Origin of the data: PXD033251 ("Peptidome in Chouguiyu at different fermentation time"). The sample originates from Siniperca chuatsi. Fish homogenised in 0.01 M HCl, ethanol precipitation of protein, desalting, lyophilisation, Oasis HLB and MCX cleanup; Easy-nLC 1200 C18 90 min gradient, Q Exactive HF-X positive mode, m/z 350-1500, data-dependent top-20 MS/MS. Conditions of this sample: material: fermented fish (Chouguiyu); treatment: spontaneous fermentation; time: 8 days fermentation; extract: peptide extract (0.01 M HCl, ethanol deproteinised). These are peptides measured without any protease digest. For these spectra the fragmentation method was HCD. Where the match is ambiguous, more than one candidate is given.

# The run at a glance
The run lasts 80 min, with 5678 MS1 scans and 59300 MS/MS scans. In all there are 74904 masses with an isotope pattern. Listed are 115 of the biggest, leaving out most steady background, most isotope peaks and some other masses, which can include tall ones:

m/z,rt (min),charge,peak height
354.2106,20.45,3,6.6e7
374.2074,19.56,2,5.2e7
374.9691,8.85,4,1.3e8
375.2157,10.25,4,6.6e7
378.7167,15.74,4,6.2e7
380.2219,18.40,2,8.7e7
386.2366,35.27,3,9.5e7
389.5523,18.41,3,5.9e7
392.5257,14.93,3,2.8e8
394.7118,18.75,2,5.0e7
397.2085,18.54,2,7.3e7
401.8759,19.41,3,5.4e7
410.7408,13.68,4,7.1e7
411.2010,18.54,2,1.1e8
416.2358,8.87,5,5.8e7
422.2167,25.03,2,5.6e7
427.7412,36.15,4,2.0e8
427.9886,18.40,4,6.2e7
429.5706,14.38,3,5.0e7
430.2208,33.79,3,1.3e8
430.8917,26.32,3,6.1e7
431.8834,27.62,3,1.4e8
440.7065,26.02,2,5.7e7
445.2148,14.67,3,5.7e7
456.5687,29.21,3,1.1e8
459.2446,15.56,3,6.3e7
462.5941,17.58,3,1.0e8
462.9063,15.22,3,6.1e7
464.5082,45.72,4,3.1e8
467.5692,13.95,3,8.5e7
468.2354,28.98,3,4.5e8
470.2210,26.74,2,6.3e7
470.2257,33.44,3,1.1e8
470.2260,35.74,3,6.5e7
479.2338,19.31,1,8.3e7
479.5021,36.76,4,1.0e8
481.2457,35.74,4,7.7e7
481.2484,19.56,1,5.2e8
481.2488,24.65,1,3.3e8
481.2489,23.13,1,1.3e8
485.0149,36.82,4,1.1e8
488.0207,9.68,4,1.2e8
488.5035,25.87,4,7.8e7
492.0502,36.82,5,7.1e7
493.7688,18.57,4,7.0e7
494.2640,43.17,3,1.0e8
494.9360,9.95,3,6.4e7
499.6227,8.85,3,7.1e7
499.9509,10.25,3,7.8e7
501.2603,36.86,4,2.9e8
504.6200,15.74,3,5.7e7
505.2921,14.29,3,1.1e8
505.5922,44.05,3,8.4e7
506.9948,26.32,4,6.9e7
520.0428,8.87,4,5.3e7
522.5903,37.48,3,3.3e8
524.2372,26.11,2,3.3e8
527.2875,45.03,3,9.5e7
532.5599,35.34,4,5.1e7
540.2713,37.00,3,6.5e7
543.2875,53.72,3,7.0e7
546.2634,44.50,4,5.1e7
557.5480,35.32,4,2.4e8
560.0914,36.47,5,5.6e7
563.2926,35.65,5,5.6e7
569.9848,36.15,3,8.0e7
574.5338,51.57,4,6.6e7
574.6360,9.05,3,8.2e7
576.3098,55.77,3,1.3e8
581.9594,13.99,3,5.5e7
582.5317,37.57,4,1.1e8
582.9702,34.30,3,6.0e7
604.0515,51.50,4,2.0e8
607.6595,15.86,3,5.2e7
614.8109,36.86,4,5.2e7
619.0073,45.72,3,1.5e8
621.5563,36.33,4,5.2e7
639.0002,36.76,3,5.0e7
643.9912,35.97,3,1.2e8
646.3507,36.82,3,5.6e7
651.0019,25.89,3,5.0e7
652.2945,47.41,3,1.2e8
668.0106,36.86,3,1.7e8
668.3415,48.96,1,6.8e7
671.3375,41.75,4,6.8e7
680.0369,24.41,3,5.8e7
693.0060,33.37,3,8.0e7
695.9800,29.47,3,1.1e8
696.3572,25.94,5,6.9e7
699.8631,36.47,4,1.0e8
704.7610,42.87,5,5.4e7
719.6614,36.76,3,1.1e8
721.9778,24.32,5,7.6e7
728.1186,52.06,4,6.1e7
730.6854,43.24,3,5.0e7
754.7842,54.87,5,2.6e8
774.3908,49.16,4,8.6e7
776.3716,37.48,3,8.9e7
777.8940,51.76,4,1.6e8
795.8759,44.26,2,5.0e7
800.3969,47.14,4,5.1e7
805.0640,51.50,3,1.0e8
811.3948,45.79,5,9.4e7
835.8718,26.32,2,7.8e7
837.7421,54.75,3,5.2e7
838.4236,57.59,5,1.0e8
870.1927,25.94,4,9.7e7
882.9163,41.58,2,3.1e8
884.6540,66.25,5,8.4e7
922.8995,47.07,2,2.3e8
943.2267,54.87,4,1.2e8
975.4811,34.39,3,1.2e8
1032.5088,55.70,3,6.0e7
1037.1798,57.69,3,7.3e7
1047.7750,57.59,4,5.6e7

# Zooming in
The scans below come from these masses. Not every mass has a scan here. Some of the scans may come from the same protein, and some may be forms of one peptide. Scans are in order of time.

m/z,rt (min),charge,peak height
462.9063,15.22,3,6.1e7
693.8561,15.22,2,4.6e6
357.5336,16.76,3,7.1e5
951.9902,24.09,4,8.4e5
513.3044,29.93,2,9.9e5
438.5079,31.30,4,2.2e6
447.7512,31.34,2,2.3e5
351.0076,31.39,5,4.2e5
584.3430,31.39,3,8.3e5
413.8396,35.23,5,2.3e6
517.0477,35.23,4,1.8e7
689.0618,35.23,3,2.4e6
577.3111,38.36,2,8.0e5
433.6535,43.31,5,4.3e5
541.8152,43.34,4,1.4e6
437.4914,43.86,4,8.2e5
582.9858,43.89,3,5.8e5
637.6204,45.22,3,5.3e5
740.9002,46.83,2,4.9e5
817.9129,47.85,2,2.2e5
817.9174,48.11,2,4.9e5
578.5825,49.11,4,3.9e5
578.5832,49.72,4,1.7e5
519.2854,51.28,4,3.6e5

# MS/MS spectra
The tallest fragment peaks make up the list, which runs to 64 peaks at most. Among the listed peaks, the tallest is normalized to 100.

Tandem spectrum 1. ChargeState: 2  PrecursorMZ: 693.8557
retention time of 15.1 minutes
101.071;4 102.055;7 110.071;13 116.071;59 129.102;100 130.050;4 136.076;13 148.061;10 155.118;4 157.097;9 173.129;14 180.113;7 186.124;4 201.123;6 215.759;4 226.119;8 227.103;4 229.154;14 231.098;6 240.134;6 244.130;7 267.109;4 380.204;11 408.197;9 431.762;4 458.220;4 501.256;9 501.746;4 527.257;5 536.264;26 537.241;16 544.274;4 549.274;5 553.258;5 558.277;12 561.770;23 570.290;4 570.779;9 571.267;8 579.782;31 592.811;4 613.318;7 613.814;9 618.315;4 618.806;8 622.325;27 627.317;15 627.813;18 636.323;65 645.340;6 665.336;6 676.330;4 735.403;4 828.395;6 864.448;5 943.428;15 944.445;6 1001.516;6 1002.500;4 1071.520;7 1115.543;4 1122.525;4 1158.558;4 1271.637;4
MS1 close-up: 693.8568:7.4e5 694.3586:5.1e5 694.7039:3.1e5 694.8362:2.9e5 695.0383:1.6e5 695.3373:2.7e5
Top candidate: GVNHEKYDKSLP (very strong)
Annotated peaks:
  102.055 imm(E)
  110.071 imm(H)
  116.071 y1
  129.102 a2
  136.076 imm(Y)
  157.097 b2
  173.129 int(SL-28)
  201.123 int(SL)
  229.154 y2
  244.130 int(DK)
  267.109 int(HE)
  380.204 a4
  408.197 b4
  527.257 b9-18^2
  536.264 b9^2
  537.241 b5
  570.779 b10-18^2
  571.267 b10-17^2
  579.782 b10^2
  627.317 b11-18^2
  627.813 b11-17^2
  636.323 b11^2
  665.336 b6
  828.395 b7
  943.428 b8
  1071.520 b9
  1158.558 b10
  1271.637 b11

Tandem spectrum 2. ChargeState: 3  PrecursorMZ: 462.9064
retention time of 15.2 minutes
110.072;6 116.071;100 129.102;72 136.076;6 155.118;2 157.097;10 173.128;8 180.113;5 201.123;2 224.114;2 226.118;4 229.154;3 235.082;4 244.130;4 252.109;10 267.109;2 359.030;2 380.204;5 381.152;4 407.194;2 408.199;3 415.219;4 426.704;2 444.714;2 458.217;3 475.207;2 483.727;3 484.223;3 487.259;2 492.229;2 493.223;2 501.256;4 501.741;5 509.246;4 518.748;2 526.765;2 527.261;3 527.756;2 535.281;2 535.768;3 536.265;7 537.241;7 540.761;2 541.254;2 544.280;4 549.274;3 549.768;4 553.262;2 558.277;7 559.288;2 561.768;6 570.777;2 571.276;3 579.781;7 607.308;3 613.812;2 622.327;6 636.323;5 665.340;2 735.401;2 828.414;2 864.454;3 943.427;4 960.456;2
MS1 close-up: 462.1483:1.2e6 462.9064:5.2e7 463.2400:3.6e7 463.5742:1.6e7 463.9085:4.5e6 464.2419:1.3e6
The same neutral mass as scan 1, in a different charge state and at about the same time. Shared peaks include scan 1's b5, b6, b8, b9^2, b10^2, b11^2, y1 and y2.
Top candidate: GVNHEKYDKSLP (very strong)
Annotated peaks:
  110.072 imm(H)
  116.071 y1
  129.102 a2
  136.076 imm(Y)
  157.097 b2
  173.128 int(SL-28)
  201.123 int(SL)
  224.114 int(NH-28)
  229.154 y2
  244.130 int(DK)
  252.109 int(NH)
  267.109 int(HE)
  380.204 a4
  381.152 int(NHE)
  407.194 int(KYD)
  408.199 b4
  509.246 a5
  527.261 b9-18^2
  527.756 b9-17^2
  536.265 b9^2
  537.241 b5
  570.777 b10-18^2
  571.276 b10-18^2 M+1
  579.781 b10^2
  636.323 b11^2
  665.340 b6
  943.427 b8

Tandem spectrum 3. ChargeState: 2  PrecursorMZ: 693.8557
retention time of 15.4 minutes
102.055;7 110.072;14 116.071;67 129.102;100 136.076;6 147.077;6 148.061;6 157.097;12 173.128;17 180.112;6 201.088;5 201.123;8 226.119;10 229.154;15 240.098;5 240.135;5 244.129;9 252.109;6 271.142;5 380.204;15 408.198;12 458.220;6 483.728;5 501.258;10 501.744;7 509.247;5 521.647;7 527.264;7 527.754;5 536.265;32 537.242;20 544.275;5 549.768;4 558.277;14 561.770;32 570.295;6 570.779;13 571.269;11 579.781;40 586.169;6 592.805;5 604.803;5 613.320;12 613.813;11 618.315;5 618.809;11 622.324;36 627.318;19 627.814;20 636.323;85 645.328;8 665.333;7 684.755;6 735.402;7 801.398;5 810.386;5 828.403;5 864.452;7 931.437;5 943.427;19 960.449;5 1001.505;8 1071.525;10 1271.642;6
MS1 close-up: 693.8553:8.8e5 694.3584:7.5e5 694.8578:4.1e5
Same precursor as scan 1 and at about the same time. The peaks in common include that scan's b8, b9, b9^2, b10^2, b11, b11^2, y1 and y2.
Top candidate: GVNHEKYDKSLP (very strong)
Annotated peaks:
  102.055 imm(E)
  110.072 imm(H)
  116.071 y1
  129.102 a2
  136.076 imm(Y)
  157.097 b2
  173.128 int(SL-28)
  201.123 int(SL)
  229.154 y2
  244.129 int(DK)
  252.109 int(NH)
  271.142 b3
  380.204 a4
  408.198 b4
  509.247 a5
  527.264 b9-18^2
  527.754 b9-17^2
  536.265 b9^2
  537.242 b5
  570.779 b10-18^2
  571.269 b10-17^2
  579.781 b10^2
  627.318 b11-18^2
  627.814 b11-17^2
  636.323 b11^2
  665.333 b6
  810.386 b7-18
  828.403 b7
  943.427 b8
  1071.525 b9
  1271.642 b11

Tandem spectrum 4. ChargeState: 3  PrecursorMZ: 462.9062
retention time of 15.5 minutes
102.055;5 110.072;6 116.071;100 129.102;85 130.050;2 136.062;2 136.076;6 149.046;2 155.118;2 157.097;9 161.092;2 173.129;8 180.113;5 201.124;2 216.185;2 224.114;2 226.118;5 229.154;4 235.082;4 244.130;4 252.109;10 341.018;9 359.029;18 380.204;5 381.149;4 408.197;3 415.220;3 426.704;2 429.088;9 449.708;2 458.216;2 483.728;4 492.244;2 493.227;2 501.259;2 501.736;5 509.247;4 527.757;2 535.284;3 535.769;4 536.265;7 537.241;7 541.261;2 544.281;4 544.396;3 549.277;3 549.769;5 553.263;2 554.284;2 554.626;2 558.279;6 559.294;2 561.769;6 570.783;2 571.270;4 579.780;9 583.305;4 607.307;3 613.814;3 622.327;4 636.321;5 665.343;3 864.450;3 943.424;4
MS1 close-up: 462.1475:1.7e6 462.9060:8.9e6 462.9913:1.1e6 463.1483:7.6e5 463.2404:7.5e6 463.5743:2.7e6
The same neutral mass as scan 1, at another charge and at about the same time. The peaks in common include scan 1's b4, b5, b8, b9^2, b10^2, b11^2, y1 and y2.
Top candidate: GVNHEKYDKSLP (very strong)
Annotated peaks:
  102.055 imm(E)
  110.072 imm(H)
  116.071 y1
  129.102 a2
  136.076 imm(Y)
  157.097 b2
  173.129 int(SL-28)
  201.124 int(SL)
  224.114 int(NH-28)
  229.154 y2
  244.130 int(DK)
  252.109 int(NH)
  380.204 a4
  381.149 int(NHE)
  408.197 b4
  509.247 a5
  535.284 int(KYDK)
  536.265 b9^2
  537.241 b5
  571.270 b10-17^2
  579.780 b10^2
  636.321 b11^2
  943.424 b8

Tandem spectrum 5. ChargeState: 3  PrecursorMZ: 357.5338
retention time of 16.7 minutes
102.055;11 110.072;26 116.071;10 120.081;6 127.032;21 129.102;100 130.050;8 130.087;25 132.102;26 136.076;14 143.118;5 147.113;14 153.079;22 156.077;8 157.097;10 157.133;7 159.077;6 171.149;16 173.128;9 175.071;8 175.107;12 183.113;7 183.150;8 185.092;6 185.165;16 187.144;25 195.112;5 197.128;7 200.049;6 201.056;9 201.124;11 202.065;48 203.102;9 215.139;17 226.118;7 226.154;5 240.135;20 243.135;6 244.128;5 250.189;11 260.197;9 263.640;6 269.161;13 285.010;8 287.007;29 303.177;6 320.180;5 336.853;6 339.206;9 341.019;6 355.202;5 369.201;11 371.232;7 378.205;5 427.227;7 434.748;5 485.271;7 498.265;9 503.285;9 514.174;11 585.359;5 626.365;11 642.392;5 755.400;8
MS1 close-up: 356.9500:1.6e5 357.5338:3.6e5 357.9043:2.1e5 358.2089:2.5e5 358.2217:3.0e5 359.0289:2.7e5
Top candidate: TTIEKASAHL (very strong)
Annotated peaks:
  102.055 imm(E)
  110.072 imm(H)
  132.102 y1
  175.107 a2
  185.092 b2-18
  203.102 b2
  269.161 y2
  369.201 y7-18^2
  378.205 y7^2
  427.227 y4
  434.748 y8^2
  485.271 y9^2
  498.265 y5
  626.365 y6
  755.400 y7

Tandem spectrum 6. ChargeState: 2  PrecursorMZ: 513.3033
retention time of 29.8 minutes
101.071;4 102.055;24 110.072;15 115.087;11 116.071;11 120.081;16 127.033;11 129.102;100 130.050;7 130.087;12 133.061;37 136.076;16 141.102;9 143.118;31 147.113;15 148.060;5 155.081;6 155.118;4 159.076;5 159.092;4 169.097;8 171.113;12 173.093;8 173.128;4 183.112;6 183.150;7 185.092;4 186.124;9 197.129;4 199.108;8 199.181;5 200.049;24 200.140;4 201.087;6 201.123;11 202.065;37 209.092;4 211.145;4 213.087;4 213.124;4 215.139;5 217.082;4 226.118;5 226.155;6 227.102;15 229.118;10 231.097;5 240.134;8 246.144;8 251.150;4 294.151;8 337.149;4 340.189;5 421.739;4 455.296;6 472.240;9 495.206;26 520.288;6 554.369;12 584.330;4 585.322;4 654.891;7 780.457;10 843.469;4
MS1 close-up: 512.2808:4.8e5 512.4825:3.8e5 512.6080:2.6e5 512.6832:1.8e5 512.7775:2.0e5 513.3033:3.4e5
Top candidate: AVGKVVPELN (strong)
Annotated peaks:
  102.055 imm(E)
  133.061 y1
  143.118 a2
  171.113 b2
  200.140 a3
  229.118 y2-17
  246.144 y2
  455.296 b5
  472.240 y4
  554.369 b6
  780.457 b8

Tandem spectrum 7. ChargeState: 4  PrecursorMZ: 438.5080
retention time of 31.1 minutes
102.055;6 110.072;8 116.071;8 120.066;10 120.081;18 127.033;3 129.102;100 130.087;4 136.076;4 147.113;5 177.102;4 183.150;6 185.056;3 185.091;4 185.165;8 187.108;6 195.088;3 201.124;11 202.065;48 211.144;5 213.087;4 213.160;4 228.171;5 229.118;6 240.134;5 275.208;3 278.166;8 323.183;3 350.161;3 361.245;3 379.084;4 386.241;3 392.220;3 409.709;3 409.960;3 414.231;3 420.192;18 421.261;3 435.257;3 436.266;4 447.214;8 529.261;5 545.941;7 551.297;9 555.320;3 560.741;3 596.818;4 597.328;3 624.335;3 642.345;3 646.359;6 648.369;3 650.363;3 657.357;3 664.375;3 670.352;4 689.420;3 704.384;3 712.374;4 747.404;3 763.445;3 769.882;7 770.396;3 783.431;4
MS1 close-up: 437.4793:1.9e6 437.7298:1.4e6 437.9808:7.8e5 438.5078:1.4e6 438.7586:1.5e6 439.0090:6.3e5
Top candidate: VKVEGDKLVIDGHKIT (very strong)
Annotated peaks:
  102.055 y1-18
  110.072 imm(H)
  120.066 y1
  211.144 b2-17
  228.171 b2
  278.166 y5^2
  361.245 y3
  392.220 y7^2
  435.257 b8^2
  555.320 y5
  648.369 y12^2
  670.352 y6
  704.384 y13-17^2
  783.431 y7

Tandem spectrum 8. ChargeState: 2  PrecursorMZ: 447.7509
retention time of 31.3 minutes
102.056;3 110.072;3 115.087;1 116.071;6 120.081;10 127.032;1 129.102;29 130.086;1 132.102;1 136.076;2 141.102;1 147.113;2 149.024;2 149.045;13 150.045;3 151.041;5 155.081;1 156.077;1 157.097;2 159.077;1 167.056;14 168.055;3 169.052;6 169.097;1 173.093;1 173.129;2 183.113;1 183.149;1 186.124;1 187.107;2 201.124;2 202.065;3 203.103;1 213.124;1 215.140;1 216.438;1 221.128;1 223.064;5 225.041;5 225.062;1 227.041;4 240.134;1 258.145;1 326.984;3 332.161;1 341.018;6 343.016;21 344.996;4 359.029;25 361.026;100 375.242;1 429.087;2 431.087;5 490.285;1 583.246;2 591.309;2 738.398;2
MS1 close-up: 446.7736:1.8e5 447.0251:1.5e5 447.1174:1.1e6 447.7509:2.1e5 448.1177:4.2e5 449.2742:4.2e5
Top candidate: GVFTTIEK (very weak)
Annotated peaks:
  102.056 imm(E)
  120.081 imm(F)
  129.102 a2
  130.086 y1-17
  147.113 y1
  157.097 b2
  258.145 y2-18
  490.285 y4
  738.398 y6

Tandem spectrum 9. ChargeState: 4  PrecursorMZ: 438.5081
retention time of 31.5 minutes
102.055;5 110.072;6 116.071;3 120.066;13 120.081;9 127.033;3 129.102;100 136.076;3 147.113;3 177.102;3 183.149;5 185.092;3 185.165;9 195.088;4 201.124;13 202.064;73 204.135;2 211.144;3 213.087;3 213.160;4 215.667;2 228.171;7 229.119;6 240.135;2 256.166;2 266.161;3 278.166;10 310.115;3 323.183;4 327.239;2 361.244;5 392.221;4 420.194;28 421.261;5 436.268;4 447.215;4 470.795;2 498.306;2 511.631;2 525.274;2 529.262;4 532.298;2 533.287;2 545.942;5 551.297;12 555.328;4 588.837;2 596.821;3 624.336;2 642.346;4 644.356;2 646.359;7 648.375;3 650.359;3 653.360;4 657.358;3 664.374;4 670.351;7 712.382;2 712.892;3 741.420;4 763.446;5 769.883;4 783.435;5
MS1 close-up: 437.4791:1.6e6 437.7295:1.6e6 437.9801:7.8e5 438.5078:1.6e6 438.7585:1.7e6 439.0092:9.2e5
Same precursor as scan 7 and at about the same time. Shared peaks include that scan's y1, y3, y5, y5^2, y6, y7, y7^2 and y12^2.
Top candidate: VKVEGDKLVIDGHKIT (very strong)
Annotated peaks:
  102.055 y1-18
  110.072 imm(H)
  120.066 y1
  211.144 b2-17
  228.171 b2
  278.166 y5^2
  327.239 b3
  361.244 y3
  392.221 y7^2
  498.306 y4
  555.328 y5
  648.375 y12^2
  670.351 y6
  712.892 y13^2
  783.435 y7

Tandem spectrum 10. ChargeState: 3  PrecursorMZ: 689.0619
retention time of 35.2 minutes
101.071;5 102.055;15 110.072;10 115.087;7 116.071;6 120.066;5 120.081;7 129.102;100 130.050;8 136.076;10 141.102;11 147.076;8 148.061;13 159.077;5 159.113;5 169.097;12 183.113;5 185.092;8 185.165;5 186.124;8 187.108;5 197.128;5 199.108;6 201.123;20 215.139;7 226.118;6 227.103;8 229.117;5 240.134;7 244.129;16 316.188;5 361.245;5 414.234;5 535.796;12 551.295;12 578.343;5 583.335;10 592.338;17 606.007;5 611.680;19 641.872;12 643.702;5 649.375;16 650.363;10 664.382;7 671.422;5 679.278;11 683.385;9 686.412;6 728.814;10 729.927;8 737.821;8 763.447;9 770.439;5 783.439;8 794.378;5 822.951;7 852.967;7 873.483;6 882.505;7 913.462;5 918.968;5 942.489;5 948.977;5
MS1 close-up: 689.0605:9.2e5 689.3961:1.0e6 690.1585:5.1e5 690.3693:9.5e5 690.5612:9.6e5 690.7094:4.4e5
Against scan 9, the neutral mass is about 314.16 Da heavier. Recurring here: scan 9's y1, y3 and y7.
Top candidate: KGEVKVEGDKLVIDGHKIT (very strong)
Annotated peaks:
  102.055 y1-18
  110.072 imm(H)
  120.066 y1
  169.097 b2-17
  186.124 b2
  199.108 b4-17^2
  215.139 y2-18
  361.245 y3
  414.234 b4
  535.796 b10^2
  583.335 b11-18^2
  592.338 b11^2
  641.872 b12^2
  683.385 precursor-17^3
  770.439 b7
  783.439 y7
  852.967 b16^2
  882.505 y8
  942.489 b9

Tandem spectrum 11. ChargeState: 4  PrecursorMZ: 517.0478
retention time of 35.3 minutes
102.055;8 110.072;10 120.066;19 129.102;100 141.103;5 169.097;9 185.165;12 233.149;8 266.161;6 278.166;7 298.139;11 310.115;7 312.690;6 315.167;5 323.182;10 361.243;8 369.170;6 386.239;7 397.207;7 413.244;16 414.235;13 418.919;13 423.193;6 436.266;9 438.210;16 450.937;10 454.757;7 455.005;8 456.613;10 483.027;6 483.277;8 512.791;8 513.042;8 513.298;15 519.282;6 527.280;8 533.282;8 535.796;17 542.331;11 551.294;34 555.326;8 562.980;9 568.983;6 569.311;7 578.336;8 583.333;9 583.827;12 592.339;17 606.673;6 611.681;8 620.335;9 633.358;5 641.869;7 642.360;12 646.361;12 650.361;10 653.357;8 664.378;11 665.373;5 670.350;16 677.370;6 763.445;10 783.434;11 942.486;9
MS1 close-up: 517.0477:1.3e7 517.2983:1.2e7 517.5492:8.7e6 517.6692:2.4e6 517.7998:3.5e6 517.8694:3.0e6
The same neutral mass as scan 10, in a different charge state and at about the same time. The peaks in common include that scan's b4, b9, b10^2, b11^2, b12^2, y1, y3 and y7.
Top candidate: KGEVKVEGDKLVIDGHKIT (very strong)
Annotated peaks:
  102.055 y1-18
  110.072 imm(H)
  120.066 y1
  169.097 b2-17
  233.149 y2
  278.166 y5^2
  298.139 b3-17
  310.115 int(DGH)
  312.690 b6-17^2
  315.167 b3
  323.182 int(GHK)
  361.243 y3
  386.239 a4
  397.207 b4-17
  414.235 b4
  436.266 int(GHKI)
  438.210 int(DGHK)
  512.791 precursor-17^4
  513.042 precursor-17^4 M+1
  527.280 b10-17^2
  535.796 b10^2
  542.331 b5
  555.326 y5
  568.983 b16^3
  583.333 b11-18^2
  583.827 b11-17^2
  592.339 b11^2
  611.681 b17^3
  633.358 b12-17^2
  641.869 b12^2
  646.361 y18^3
  670.350 y6
  783.434 y7
  942.486 b9

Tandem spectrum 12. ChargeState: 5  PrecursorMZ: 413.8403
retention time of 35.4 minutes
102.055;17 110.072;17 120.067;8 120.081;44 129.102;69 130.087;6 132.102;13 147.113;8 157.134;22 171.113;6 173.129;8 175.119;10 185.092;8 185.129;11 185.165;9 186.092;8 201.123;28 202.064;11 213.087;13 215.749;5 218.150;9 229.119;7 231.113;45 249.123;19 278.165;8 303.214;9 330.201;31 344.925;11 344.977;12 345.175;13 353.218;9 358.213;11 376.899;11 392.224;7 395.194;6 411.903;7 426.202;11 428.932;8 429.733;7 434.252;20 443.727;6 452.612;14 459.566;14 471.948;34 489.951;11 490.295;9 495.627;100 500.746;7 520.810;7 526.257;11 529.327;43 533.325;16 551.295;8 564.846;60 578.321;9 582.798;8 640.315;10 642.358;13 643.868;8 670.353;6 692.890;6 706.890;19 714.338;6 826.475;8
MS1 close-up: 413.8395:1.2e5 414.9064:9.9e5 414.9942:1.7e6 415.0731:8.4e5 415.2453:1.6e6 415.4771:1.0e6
Same neutral mass as scan 11, in a different charge state and at about the same time. The peaks in common include that scan's y1, y5^2 and y6.
Top candidate: KGEVKVEGDKLVIDGHKIT (strong)
Annotated peaks:
  102.055 y1-18
  110.072 imm(H)
  120.067 y1
  278.165 y5^2
  392.224 y7^2
  670.353 y6
  826.475 y15^2

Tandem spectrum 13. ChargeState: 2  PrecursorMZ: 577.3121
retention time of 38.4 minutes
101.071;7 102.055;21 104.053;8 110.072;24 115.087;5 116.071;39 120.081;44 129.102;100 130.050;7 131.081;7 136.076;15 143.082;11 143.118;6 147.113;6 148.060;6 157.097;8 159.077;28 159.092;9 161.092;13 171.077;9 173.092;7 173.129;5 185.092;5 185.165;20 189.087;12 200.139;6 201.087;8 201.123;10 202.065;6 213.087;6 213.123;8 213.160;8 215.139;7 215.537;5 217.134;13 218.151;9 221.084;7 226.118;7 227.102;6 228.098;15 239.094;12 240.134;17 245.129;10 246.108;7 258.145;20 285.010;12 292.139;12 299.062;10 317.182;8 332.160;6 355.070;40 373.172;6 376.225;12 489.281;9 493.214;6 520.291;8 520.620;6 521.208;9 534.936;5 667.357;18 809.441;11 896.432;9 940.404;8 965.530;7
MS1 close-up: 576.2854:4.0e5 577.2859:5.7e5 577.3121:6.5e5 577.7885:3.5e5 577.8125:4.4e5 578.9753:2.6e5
Top candidate: STGVFTTIEKA (moderate)
Annotated peaks:
  102.055 imm(E)
  120.081 imm(F)
  161.092 a2
  171.077 b2-18
  189.087 b2
  200.139 y2-18
  201.123 y2-17
  218.151 y2
  228.098 b3-18
  246.108 b3
  809.441 y7
  965.530 y9

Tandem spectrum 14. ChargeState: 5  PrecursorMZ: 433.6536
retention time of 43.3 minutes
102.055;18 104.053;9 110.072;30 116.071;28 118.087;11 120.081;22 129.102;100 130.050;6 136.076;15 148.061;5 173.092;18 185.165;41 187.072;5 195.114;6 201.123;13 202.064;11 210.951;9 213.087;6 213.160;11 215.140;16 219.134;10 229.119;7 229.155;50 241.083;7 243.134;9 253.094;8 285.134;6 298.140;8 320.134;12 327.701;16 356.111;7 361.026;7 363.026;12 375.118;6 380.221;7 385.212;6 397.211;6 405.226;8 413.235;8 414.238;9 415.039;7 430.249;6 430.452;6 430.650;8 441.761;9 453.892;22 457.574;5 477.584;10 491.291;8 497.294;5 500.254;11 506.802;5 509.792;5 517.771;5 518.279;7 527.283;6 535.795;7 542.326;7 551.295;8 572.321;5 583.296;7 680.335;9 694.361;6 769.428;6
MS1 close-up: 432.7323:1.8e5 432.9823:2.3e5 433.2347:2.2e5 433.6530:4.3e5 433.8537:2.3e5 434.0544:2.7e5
Relative to scan 12, this peptide measures about 99.07 Da heavier. Shifted by that mass, divided by the ion's charge: scan 12's y1 to 219.134 (y2 here), y5^2 to 327.701 (y6^2 here), y6 to 769.428 (y7 here), y7^2 to 441.761 (y8^2 here).
Top candidate: KGEVKVEGDKLVIDGHKITV (strong)
Annotated peaks:
  102.055 imm(E)
  110.072 imm(H)
  118.087 y1
  201.123 y2-18
  219.134 y2
  298.140 b3-17
  327.701 y6^2
  385.212 y7^2
  397.211 b4-17
  405.226 b8-18^2
  414.238 b4
  430.249 precursor-17^5
  430.452 precursor-17^5 M+1
  430.650 precursor-17^5 M+2
  441.761 y8^2
  491.291 y9^2
  527.283 b10-17^2
  535.795 b10^2
  542.326 b5
  769.428 y7

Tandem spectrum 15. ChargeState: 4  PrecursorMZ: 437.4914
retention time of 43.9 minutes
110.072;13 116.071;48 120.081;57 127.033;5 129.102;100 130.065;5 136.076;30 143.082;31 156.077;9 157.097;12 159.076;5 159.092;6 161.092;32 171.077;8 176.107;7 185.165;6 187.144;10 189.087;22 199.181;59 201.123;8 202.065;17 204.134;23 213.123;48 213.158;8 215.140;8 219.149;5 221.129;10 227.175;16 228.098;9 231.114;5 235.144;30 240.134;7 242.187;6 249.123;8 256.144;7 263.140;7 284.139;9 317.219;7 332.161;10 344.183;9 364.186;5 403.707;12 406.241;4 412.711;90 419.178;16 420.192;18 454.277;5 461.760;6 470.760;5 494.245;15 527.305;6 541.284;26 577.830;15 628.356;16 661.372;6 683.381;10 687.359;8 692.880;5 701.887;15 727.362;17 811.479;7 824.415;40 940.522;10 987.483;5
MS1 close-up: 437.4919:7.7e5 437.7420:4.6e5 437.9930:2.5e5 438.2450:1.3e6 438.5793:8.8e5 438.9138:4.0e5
Top candidate: STGVFTTIEKASAHLKG (very strong)
Annotated peaks:
  110.072 imm(H)
  120.081 imm(F)
  161.092 a2
  171.077 b2-18
  189.087 b2
  204.134 y2
  228.098 b3-18
  317.219 y3
  344.183 int(TIE)
  406.241 y8^2
  454.277 y4
  461.760 y9-18^2
  470.760 y9^2
  527.305 y10^2
  577.830 y11^2
  628.356 y12^2
  683.381 y7
  692.880 y13-18^2
  701.887 y13^2
  811.479 y8
  940.522 y9

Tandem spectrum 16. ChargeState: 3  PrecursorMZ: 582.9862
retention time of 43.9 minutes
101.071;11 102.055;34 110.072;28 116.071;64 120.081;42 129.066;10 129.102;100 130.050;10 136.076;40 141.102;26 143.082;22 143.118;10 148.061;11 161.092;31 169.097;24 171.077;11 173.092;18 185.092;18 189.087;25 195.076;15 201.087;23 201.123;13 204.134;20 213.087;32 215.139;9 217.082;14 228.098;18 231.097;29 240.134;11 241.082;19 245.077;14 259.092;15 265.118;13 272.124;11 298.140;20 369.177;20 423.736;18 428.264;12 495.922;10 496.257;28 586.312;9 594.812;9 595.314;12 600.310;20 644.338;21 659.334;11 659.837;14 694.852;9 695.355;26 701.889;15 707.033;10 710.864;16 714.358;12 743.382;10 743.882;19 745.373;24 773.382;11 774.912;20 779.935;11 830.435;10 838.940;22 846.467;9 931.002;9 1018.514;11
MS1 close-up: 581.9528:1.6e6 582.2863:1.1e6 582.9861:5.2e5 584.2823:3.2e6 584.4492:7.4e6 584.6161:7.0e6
The same neutral mass as scan 15, at another charge and at about the same time. Recurring here: scan 15's b2, y2 and y13^2.
Top candidate: STGVFTTIEKASAHLKG (weak)
Annotated peaks:
  102.055 imm(E)
  110.072 imm(H)
  120.081 imm(F)
  161.092 a2
  171.077 b2-18
  189.087 b2
  204.134 y2
  228.098 b3-18
  595.314 y6-17
  701.889 y13^2
  779.935 y15^2

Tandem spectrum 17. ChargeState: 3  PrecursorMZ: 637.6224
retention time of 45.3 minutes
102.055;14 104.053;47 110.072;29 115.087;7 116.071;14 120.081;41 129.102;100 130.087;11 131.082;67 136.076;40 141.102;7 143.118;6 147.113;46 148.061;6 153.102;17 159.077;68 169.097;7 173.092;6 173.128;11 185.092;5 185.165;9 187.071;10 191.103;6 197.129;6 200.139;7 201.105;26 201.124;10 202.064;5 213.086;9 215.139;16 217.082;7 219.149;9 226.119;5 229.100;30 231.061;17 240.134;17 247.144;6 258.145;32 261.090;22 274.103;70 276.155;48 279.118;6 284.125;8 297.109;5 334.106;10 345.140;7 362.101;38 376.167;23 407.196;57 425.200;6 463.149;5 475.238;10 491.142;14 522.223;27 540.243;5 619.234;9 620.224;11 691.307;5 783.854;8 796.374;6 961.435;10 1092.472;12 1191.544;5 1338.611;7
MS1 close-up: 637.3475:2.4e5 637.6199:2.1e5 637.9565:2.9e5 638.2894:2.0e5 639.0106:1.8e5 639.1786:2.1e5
Top candidate: SADAPMFVMGVNHEKYD (very strong)
Annotated peaks:
  102.055 imm(E)
  104.053 imm(M)
  110.072 imm(H)
  120.081 imm(F)
  131.082 a2
  136.076 imm(Y)
  141.102 int(AP-28)
  159.077 b2
  169.097 int(AP)
  187.071 int(AD)
  201.105 int(PM-28)
  219.149 int(FV-28)
  229.100 int(PM)
  240.134 int(EK-18)
  247.144 int(FV)
  258.145 int(EK)
  274.103 b3
  279.118 int(MF)
  284.125 int(DAP)
  297.109 y2
  345.140 b4
  376.167 int(PMF)
  407.196 y3-18
  425.200 y3
  475.238 int(PMFV)
  691.307 y5
  783.854 y13^2
  961.435 y8
  1092.472 y9
  1191.544 y10
  1338.611 y11

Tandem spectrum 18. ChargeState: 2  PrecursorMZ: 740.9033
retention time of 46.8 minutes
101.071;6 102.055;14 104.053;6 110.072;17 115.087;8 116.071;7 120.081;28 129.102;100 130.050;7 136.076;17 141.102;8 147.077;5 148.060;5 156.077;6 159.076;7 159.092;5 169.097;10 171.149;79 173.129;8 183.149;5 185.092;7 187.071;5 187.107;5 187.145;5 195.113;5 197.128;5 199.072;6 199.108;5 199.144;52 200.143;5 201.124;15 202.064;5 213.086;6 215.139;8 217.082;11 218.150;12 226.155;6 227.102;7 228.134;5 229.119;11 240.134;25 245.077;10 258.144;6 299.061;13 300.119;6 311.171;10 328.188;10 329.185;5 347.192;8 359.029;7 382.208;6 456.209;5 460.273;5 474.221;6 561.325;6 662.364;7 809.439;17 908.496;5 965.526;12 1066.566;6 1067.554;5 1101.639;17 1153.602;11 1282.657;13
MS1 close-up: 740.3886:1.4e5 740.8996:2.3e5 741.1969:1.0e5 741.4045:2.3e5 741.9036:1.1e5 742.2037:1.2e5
Top candidate: VVESTGVFTTIEKA (very strong)
Annotated peaks:
  102.055 imm(E)
  120.081 imm(F)
  171.149 a2
  199.144 b2
  201.124 y2-17
  218.150 y2
  240.134 int(TGV-18)
  258.144 int(TGV)
  328.188 b3
  329.185 y3-18
  347.192 y3
  460.273 y4
  561.325 y5
  662.364 y6
  809.439 y7
  908.496 y8
  965.526 y9
  1066.566 y10
  1153.602 y11
  1282.657 y12

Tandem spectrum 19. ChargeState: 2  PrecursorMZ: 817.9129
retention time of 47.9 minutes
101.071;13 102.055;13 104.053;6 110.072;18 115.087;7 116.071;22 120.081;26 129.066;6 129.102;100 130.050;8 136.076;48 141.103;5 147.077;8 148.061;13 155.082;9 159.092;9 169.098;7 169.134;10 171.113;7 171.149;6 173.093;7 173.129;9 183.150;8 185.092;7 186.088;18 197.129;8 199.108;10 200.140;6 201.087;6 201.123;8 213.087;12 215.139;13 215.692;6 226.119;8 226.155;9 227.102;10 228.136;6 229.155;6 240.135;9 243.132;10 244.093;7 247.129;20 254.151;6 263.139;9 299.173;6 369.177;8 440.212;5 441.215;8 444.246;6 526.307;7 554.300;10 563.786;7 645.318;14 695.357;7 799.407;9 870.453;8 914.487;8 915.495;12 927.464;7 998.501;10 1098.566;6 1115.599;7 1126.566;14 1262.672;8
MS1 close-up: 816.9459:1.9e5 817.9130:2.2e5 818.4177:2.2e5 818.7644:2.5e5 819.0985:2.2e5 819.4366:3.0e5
Top candidate: ANIKWGEAGAQYVVE (very strong)
Annotated peaks:
  101.071 imm(Q)
  102.055 imm(E)
  130.050 y1-18
  136.076 imm(Y)
  148.061 y1
  159.092 imm(W)
  186.088 b2
  247.129 y2
  299.173 b3
  563.786 b11^2
  645.318 b12^2
  799.407 b7
  870.453 b8
  927.464 b9
  998.501 b10
  1098.566 a11
  1126.566 b11

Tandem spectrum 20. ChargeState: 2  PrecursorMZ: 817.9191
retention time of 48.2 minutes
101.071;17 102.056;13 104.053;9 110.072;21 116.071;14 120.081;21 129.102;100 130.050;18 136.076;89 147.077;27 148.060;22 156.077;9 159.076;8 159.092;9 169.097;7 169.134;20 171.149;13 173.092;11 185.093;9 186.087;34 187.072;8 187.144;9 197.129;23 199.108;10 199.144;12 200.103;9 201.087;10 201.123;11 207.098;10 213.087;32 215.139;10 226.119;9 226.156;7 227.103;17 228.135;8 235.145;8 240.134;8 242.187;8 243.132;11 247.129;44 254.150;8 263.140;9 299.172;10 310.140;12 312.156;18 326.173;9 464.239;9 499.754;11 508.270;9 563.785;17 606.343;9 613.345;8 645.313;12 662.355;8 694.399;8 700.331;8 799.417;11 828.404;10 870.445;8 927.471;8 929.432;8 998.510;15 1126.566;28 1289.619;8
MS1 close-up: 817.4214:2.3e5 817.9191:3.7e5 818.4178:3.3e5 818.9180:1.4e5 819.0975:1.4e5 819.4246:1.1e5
Same precursor as scan 19 and at about the same time. Shared peaks include that scan's b8, b9, b10, b11, b11^2, b12^2, y1 and y2.
Top candidate: ANIKWGEAGAQYVVE (strong)
Annotated peaks:
  101.071 imm(Q)
  102.056 imm(E)
  130.050 y1-18
  136.076 imm(Y)
  148.060 y1
  159.092 imm(W)
  186.087 b2
  200.103 int(AGA)
  247.129 y2
  299.172 b3
  464.239 b9^2
  499.754 b10^2
  563.785 b11^2
  613.345 b5
  645.313 b12^2
  799.417 b7
  870.445 b8
  927.471 b9
  998.510 b10
  1126.566 b11
  1289.619 b12

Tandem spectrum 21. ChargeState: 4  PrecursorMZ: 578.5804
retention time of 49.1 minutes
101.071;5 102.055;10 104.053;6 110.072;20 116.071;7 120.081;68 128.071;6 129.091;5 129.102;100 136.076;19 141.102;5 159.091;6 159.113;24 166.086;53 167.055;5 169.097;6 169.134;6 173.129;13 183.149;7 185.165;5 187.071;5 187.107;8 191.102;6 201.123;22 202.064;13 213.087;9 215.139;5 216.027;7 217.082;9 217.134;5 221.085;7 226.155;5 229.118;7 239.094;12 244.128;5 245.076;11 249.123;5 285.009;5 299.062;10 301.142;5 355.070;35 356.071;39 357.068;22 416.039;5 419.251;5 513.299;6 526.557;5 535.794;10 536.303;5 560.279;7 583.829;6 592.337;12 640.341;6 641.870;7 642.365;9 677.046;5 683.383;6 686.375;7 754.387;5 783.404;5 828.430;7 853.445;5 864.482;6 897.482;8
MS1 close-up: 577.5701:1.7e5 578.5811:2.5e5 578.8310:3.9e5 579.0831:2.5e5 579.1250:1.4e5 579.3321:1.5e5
Relative to scan 10, the neutral mass is about 246.13 Da heavier. The peaks in common include that scan's b10^2, b11^2 and b12^2.
Top candidate: KGEVKVEGDKLVIDGHKITVF (weak)
Annotated peaks:
  102.055 imm(E)
  110.072 imm(H)
  120.081 imm(F)
  166.086 y1
  169.097 b2-17
  535.794 b10^2
  583.829 b11-17^2
  592.337 b11^2
  641.870 b12^2

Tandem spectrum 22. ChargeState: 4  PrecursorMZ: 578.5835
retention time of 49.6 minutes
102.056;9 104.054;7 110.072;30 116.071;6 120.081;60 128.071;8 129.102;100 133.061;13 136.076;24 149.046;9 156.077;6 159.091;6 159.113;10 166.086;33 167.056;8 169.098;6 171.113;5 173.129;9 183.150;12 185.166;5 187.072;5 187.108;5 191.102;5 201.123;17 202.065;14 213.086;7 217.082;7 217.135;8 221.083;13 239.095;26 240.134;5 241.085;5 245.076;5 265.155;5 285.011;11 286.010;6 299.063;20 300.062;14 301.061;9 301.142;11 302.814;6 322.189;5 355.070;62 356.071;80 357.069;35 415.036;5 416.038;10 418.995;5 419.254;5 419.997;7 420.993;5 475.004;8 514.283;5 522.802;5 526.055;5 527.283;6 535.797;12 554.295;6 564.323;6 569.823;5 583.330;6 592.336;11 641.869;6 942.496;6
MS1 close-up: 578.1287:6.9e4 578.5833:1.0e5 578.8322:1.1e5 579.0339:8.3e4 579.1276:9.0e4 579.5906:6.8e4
Against scan 10, the neutral mass is about 246.14 Da heavier. Shared peaks include scan 10's b9, b10^2, b11^2 and b12^2.
Top candidate: KGEVKVEGDKLVIDGHKITVF (strong)
Annotated peaks:
  102.056 imm(E)
  110.072 imm(H)
  120.081 imm(F)
  166.086 y1
  169.098 b2-17
  265.155 y2
  527.283 b10-17^2
  535.797 b10^2
  583.330 b11-18^2
  592.336 b11^2
  641.869 b12^2
  942.496 b9

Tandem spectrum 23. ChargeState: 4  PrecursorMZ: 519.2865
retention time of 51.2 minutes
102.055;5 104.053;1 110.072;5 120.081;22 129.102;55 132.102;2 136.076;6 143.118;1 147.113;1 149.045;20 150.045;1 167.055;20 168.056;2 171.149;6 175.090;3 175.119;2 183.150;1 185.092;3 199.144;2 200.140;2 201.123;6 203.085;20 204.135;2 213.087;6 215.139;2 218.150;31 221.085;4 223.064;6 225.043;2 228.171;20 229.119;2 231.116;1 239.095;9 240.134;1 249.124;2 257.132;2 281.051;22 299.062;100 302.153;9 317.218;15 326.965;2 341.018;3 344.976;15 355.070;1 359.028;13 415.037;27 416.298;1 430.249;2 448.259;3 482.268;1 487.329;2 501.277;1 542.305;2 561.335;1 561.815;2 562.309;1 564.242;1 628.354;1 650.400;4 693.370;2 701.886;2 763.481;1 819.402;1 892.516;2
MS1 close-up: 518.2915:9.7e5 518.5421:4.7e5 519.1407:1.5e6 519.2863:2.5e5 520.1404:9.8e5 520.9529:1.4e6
Against scan 15, the neutral mass is about 327.18 Da heavier. Shared peaks include that scan's y2, y3, y12^2 and y13^2.
Top candidate: VVESTGVFTTIEKASAHLKG (strong)
Annotated peaks:
  102.055 imm(E)
  110.072 imm(H)
  120.081 imm(F)
  171.149 a2
  199.144 b2
  204.135 y2
  317.218 y3
  628.354 y12^2
  693.370 y13-17^2
  701.886 y13^2

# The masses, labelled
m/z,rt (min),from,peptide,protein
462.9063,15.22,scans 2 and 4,GVNHEKYDKSLP,Glyceraldehyde-3-phosphate dehydrogenase (D7RF66)
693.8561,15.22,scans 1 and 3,GVNHEKYDKSLP,Glyceraldehyde-3-phosphate dehydrogenase (D7RF66)
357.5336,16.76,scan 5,TTIEKASAHL,Glyceraldehyde-3-phosphate dehydrogenase (D7RF66)
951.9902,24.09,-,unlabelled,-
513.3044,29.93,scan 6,AVGKVVPELN,a variant or close relative of Glyceraldehyde-3-phosphate dehydrogenase (D7RF66)
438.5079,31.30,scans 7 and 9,VKVEGDKLVIDGHKIT,Glyceraldehyde-3-phosphate dehydrogenase (D7RF66)
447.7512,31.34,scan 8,GVFTTIEK (only a guess),"Glyceraldehyde-3-phosphate dehydrogenase (D7RF66), if the peptide is right"
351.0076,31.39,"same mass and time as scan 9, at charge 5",VKVEGDKLVIDGHKIT,Glyceraldehyde-3-phosphate dehydrogenase (D7RF66)
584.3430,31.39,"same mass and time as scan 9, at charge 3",VKVEGDKLVIDGHKIT,Glyceraldehyde-3-phosphate dehydrogenase (D7RF66)
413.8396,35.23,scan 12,KGEVKVEGDKLVIDGHKIT,Glyceraldehyde-3-phosphate dehydrogenase (D7RF66)
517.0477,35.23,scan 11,KGEVKVEGDKLVIDGHKIT,Glyceraldehyde-3-phosphate dehydrogenase (D7RF66)
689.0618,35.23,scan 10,KGEVKVEGDKLVIDGHKIT,Glyceraldehyde-3-phosphate dehydrogenase (D7RF66)
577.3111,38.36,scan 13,STGVFTTIEKA (uncertain),"Glyceraldehyde-3-phosphate dehydrogenase (D7RF66), if the peptide is right"
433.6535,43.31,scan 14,KGEVKVEGDKLVIDGHKITV,Glyceraldehyde-3-phosphate dehydrogenase (D7RF66)
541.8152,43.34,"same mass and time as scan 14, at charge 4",KGEVKVEGDKLVIDGHKITV,Glyceraldehyde-3-phosphate dehydrogenase (D7RF66)
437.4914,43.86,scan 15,STGVFTTIEKASAHLKG,Glyceraldehyde-3-phosphate dehydrogenase (D7RF66)
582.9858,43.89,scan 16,STGVFTTIEKASAHLKG (uncertain),"Glyceraldehyde-3-phosphate dehydrogenase (D7RF66), if the peptide is right"
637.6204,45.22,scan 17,SADAPMFVMGVNHEKYD,Glyceraldehyde-3-phosphate dehydrogenase (D7RF66)
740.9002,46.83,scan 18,VVESTGVFTTIEKA,Glyceraldehyde-3-phosphate dehydrogenase (D7RF66)
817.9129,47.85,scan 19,ANIKWGEAGAQYVVE,Glyceraldehyde-3-phosphate dehydrogenase (D7RF66)
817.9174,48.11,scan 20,ANIKWGEAGAQYVVE,Glyceraldehyde-3-phosphate dehydrogenase (D7RF66)
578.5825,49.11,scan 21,KGEVKVEGDKLVIDGHKITVF (uncertain),"Glyceraldehyde-3-phosphate dehydrogenase (D7RF66), if the peptide is right"
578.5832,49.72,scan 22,KGEVKVEGDKLVIDGHKITVF,Glyceraldehyde-3-phosphate dehydrogenase (D7RF66)
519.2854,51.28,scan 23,VVESTGVFTTIEKASAHLKG,Glyceraldehyde-3-phosphate dehydrogenase (D7RF66)

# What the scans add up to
- Scans 1, 2, 3, 4, 5, 6, 7, 9, 10, 11, 12, 14, 15, 17, 18, 19, 20, 22 and 23: 12 peptides of Glyceraldehyde-3-phosphate dehydrogenase (D7RF66, Siniperca chuatsi) or of its close relatives. Scans 8, 13, 16 and 21 may belong here too.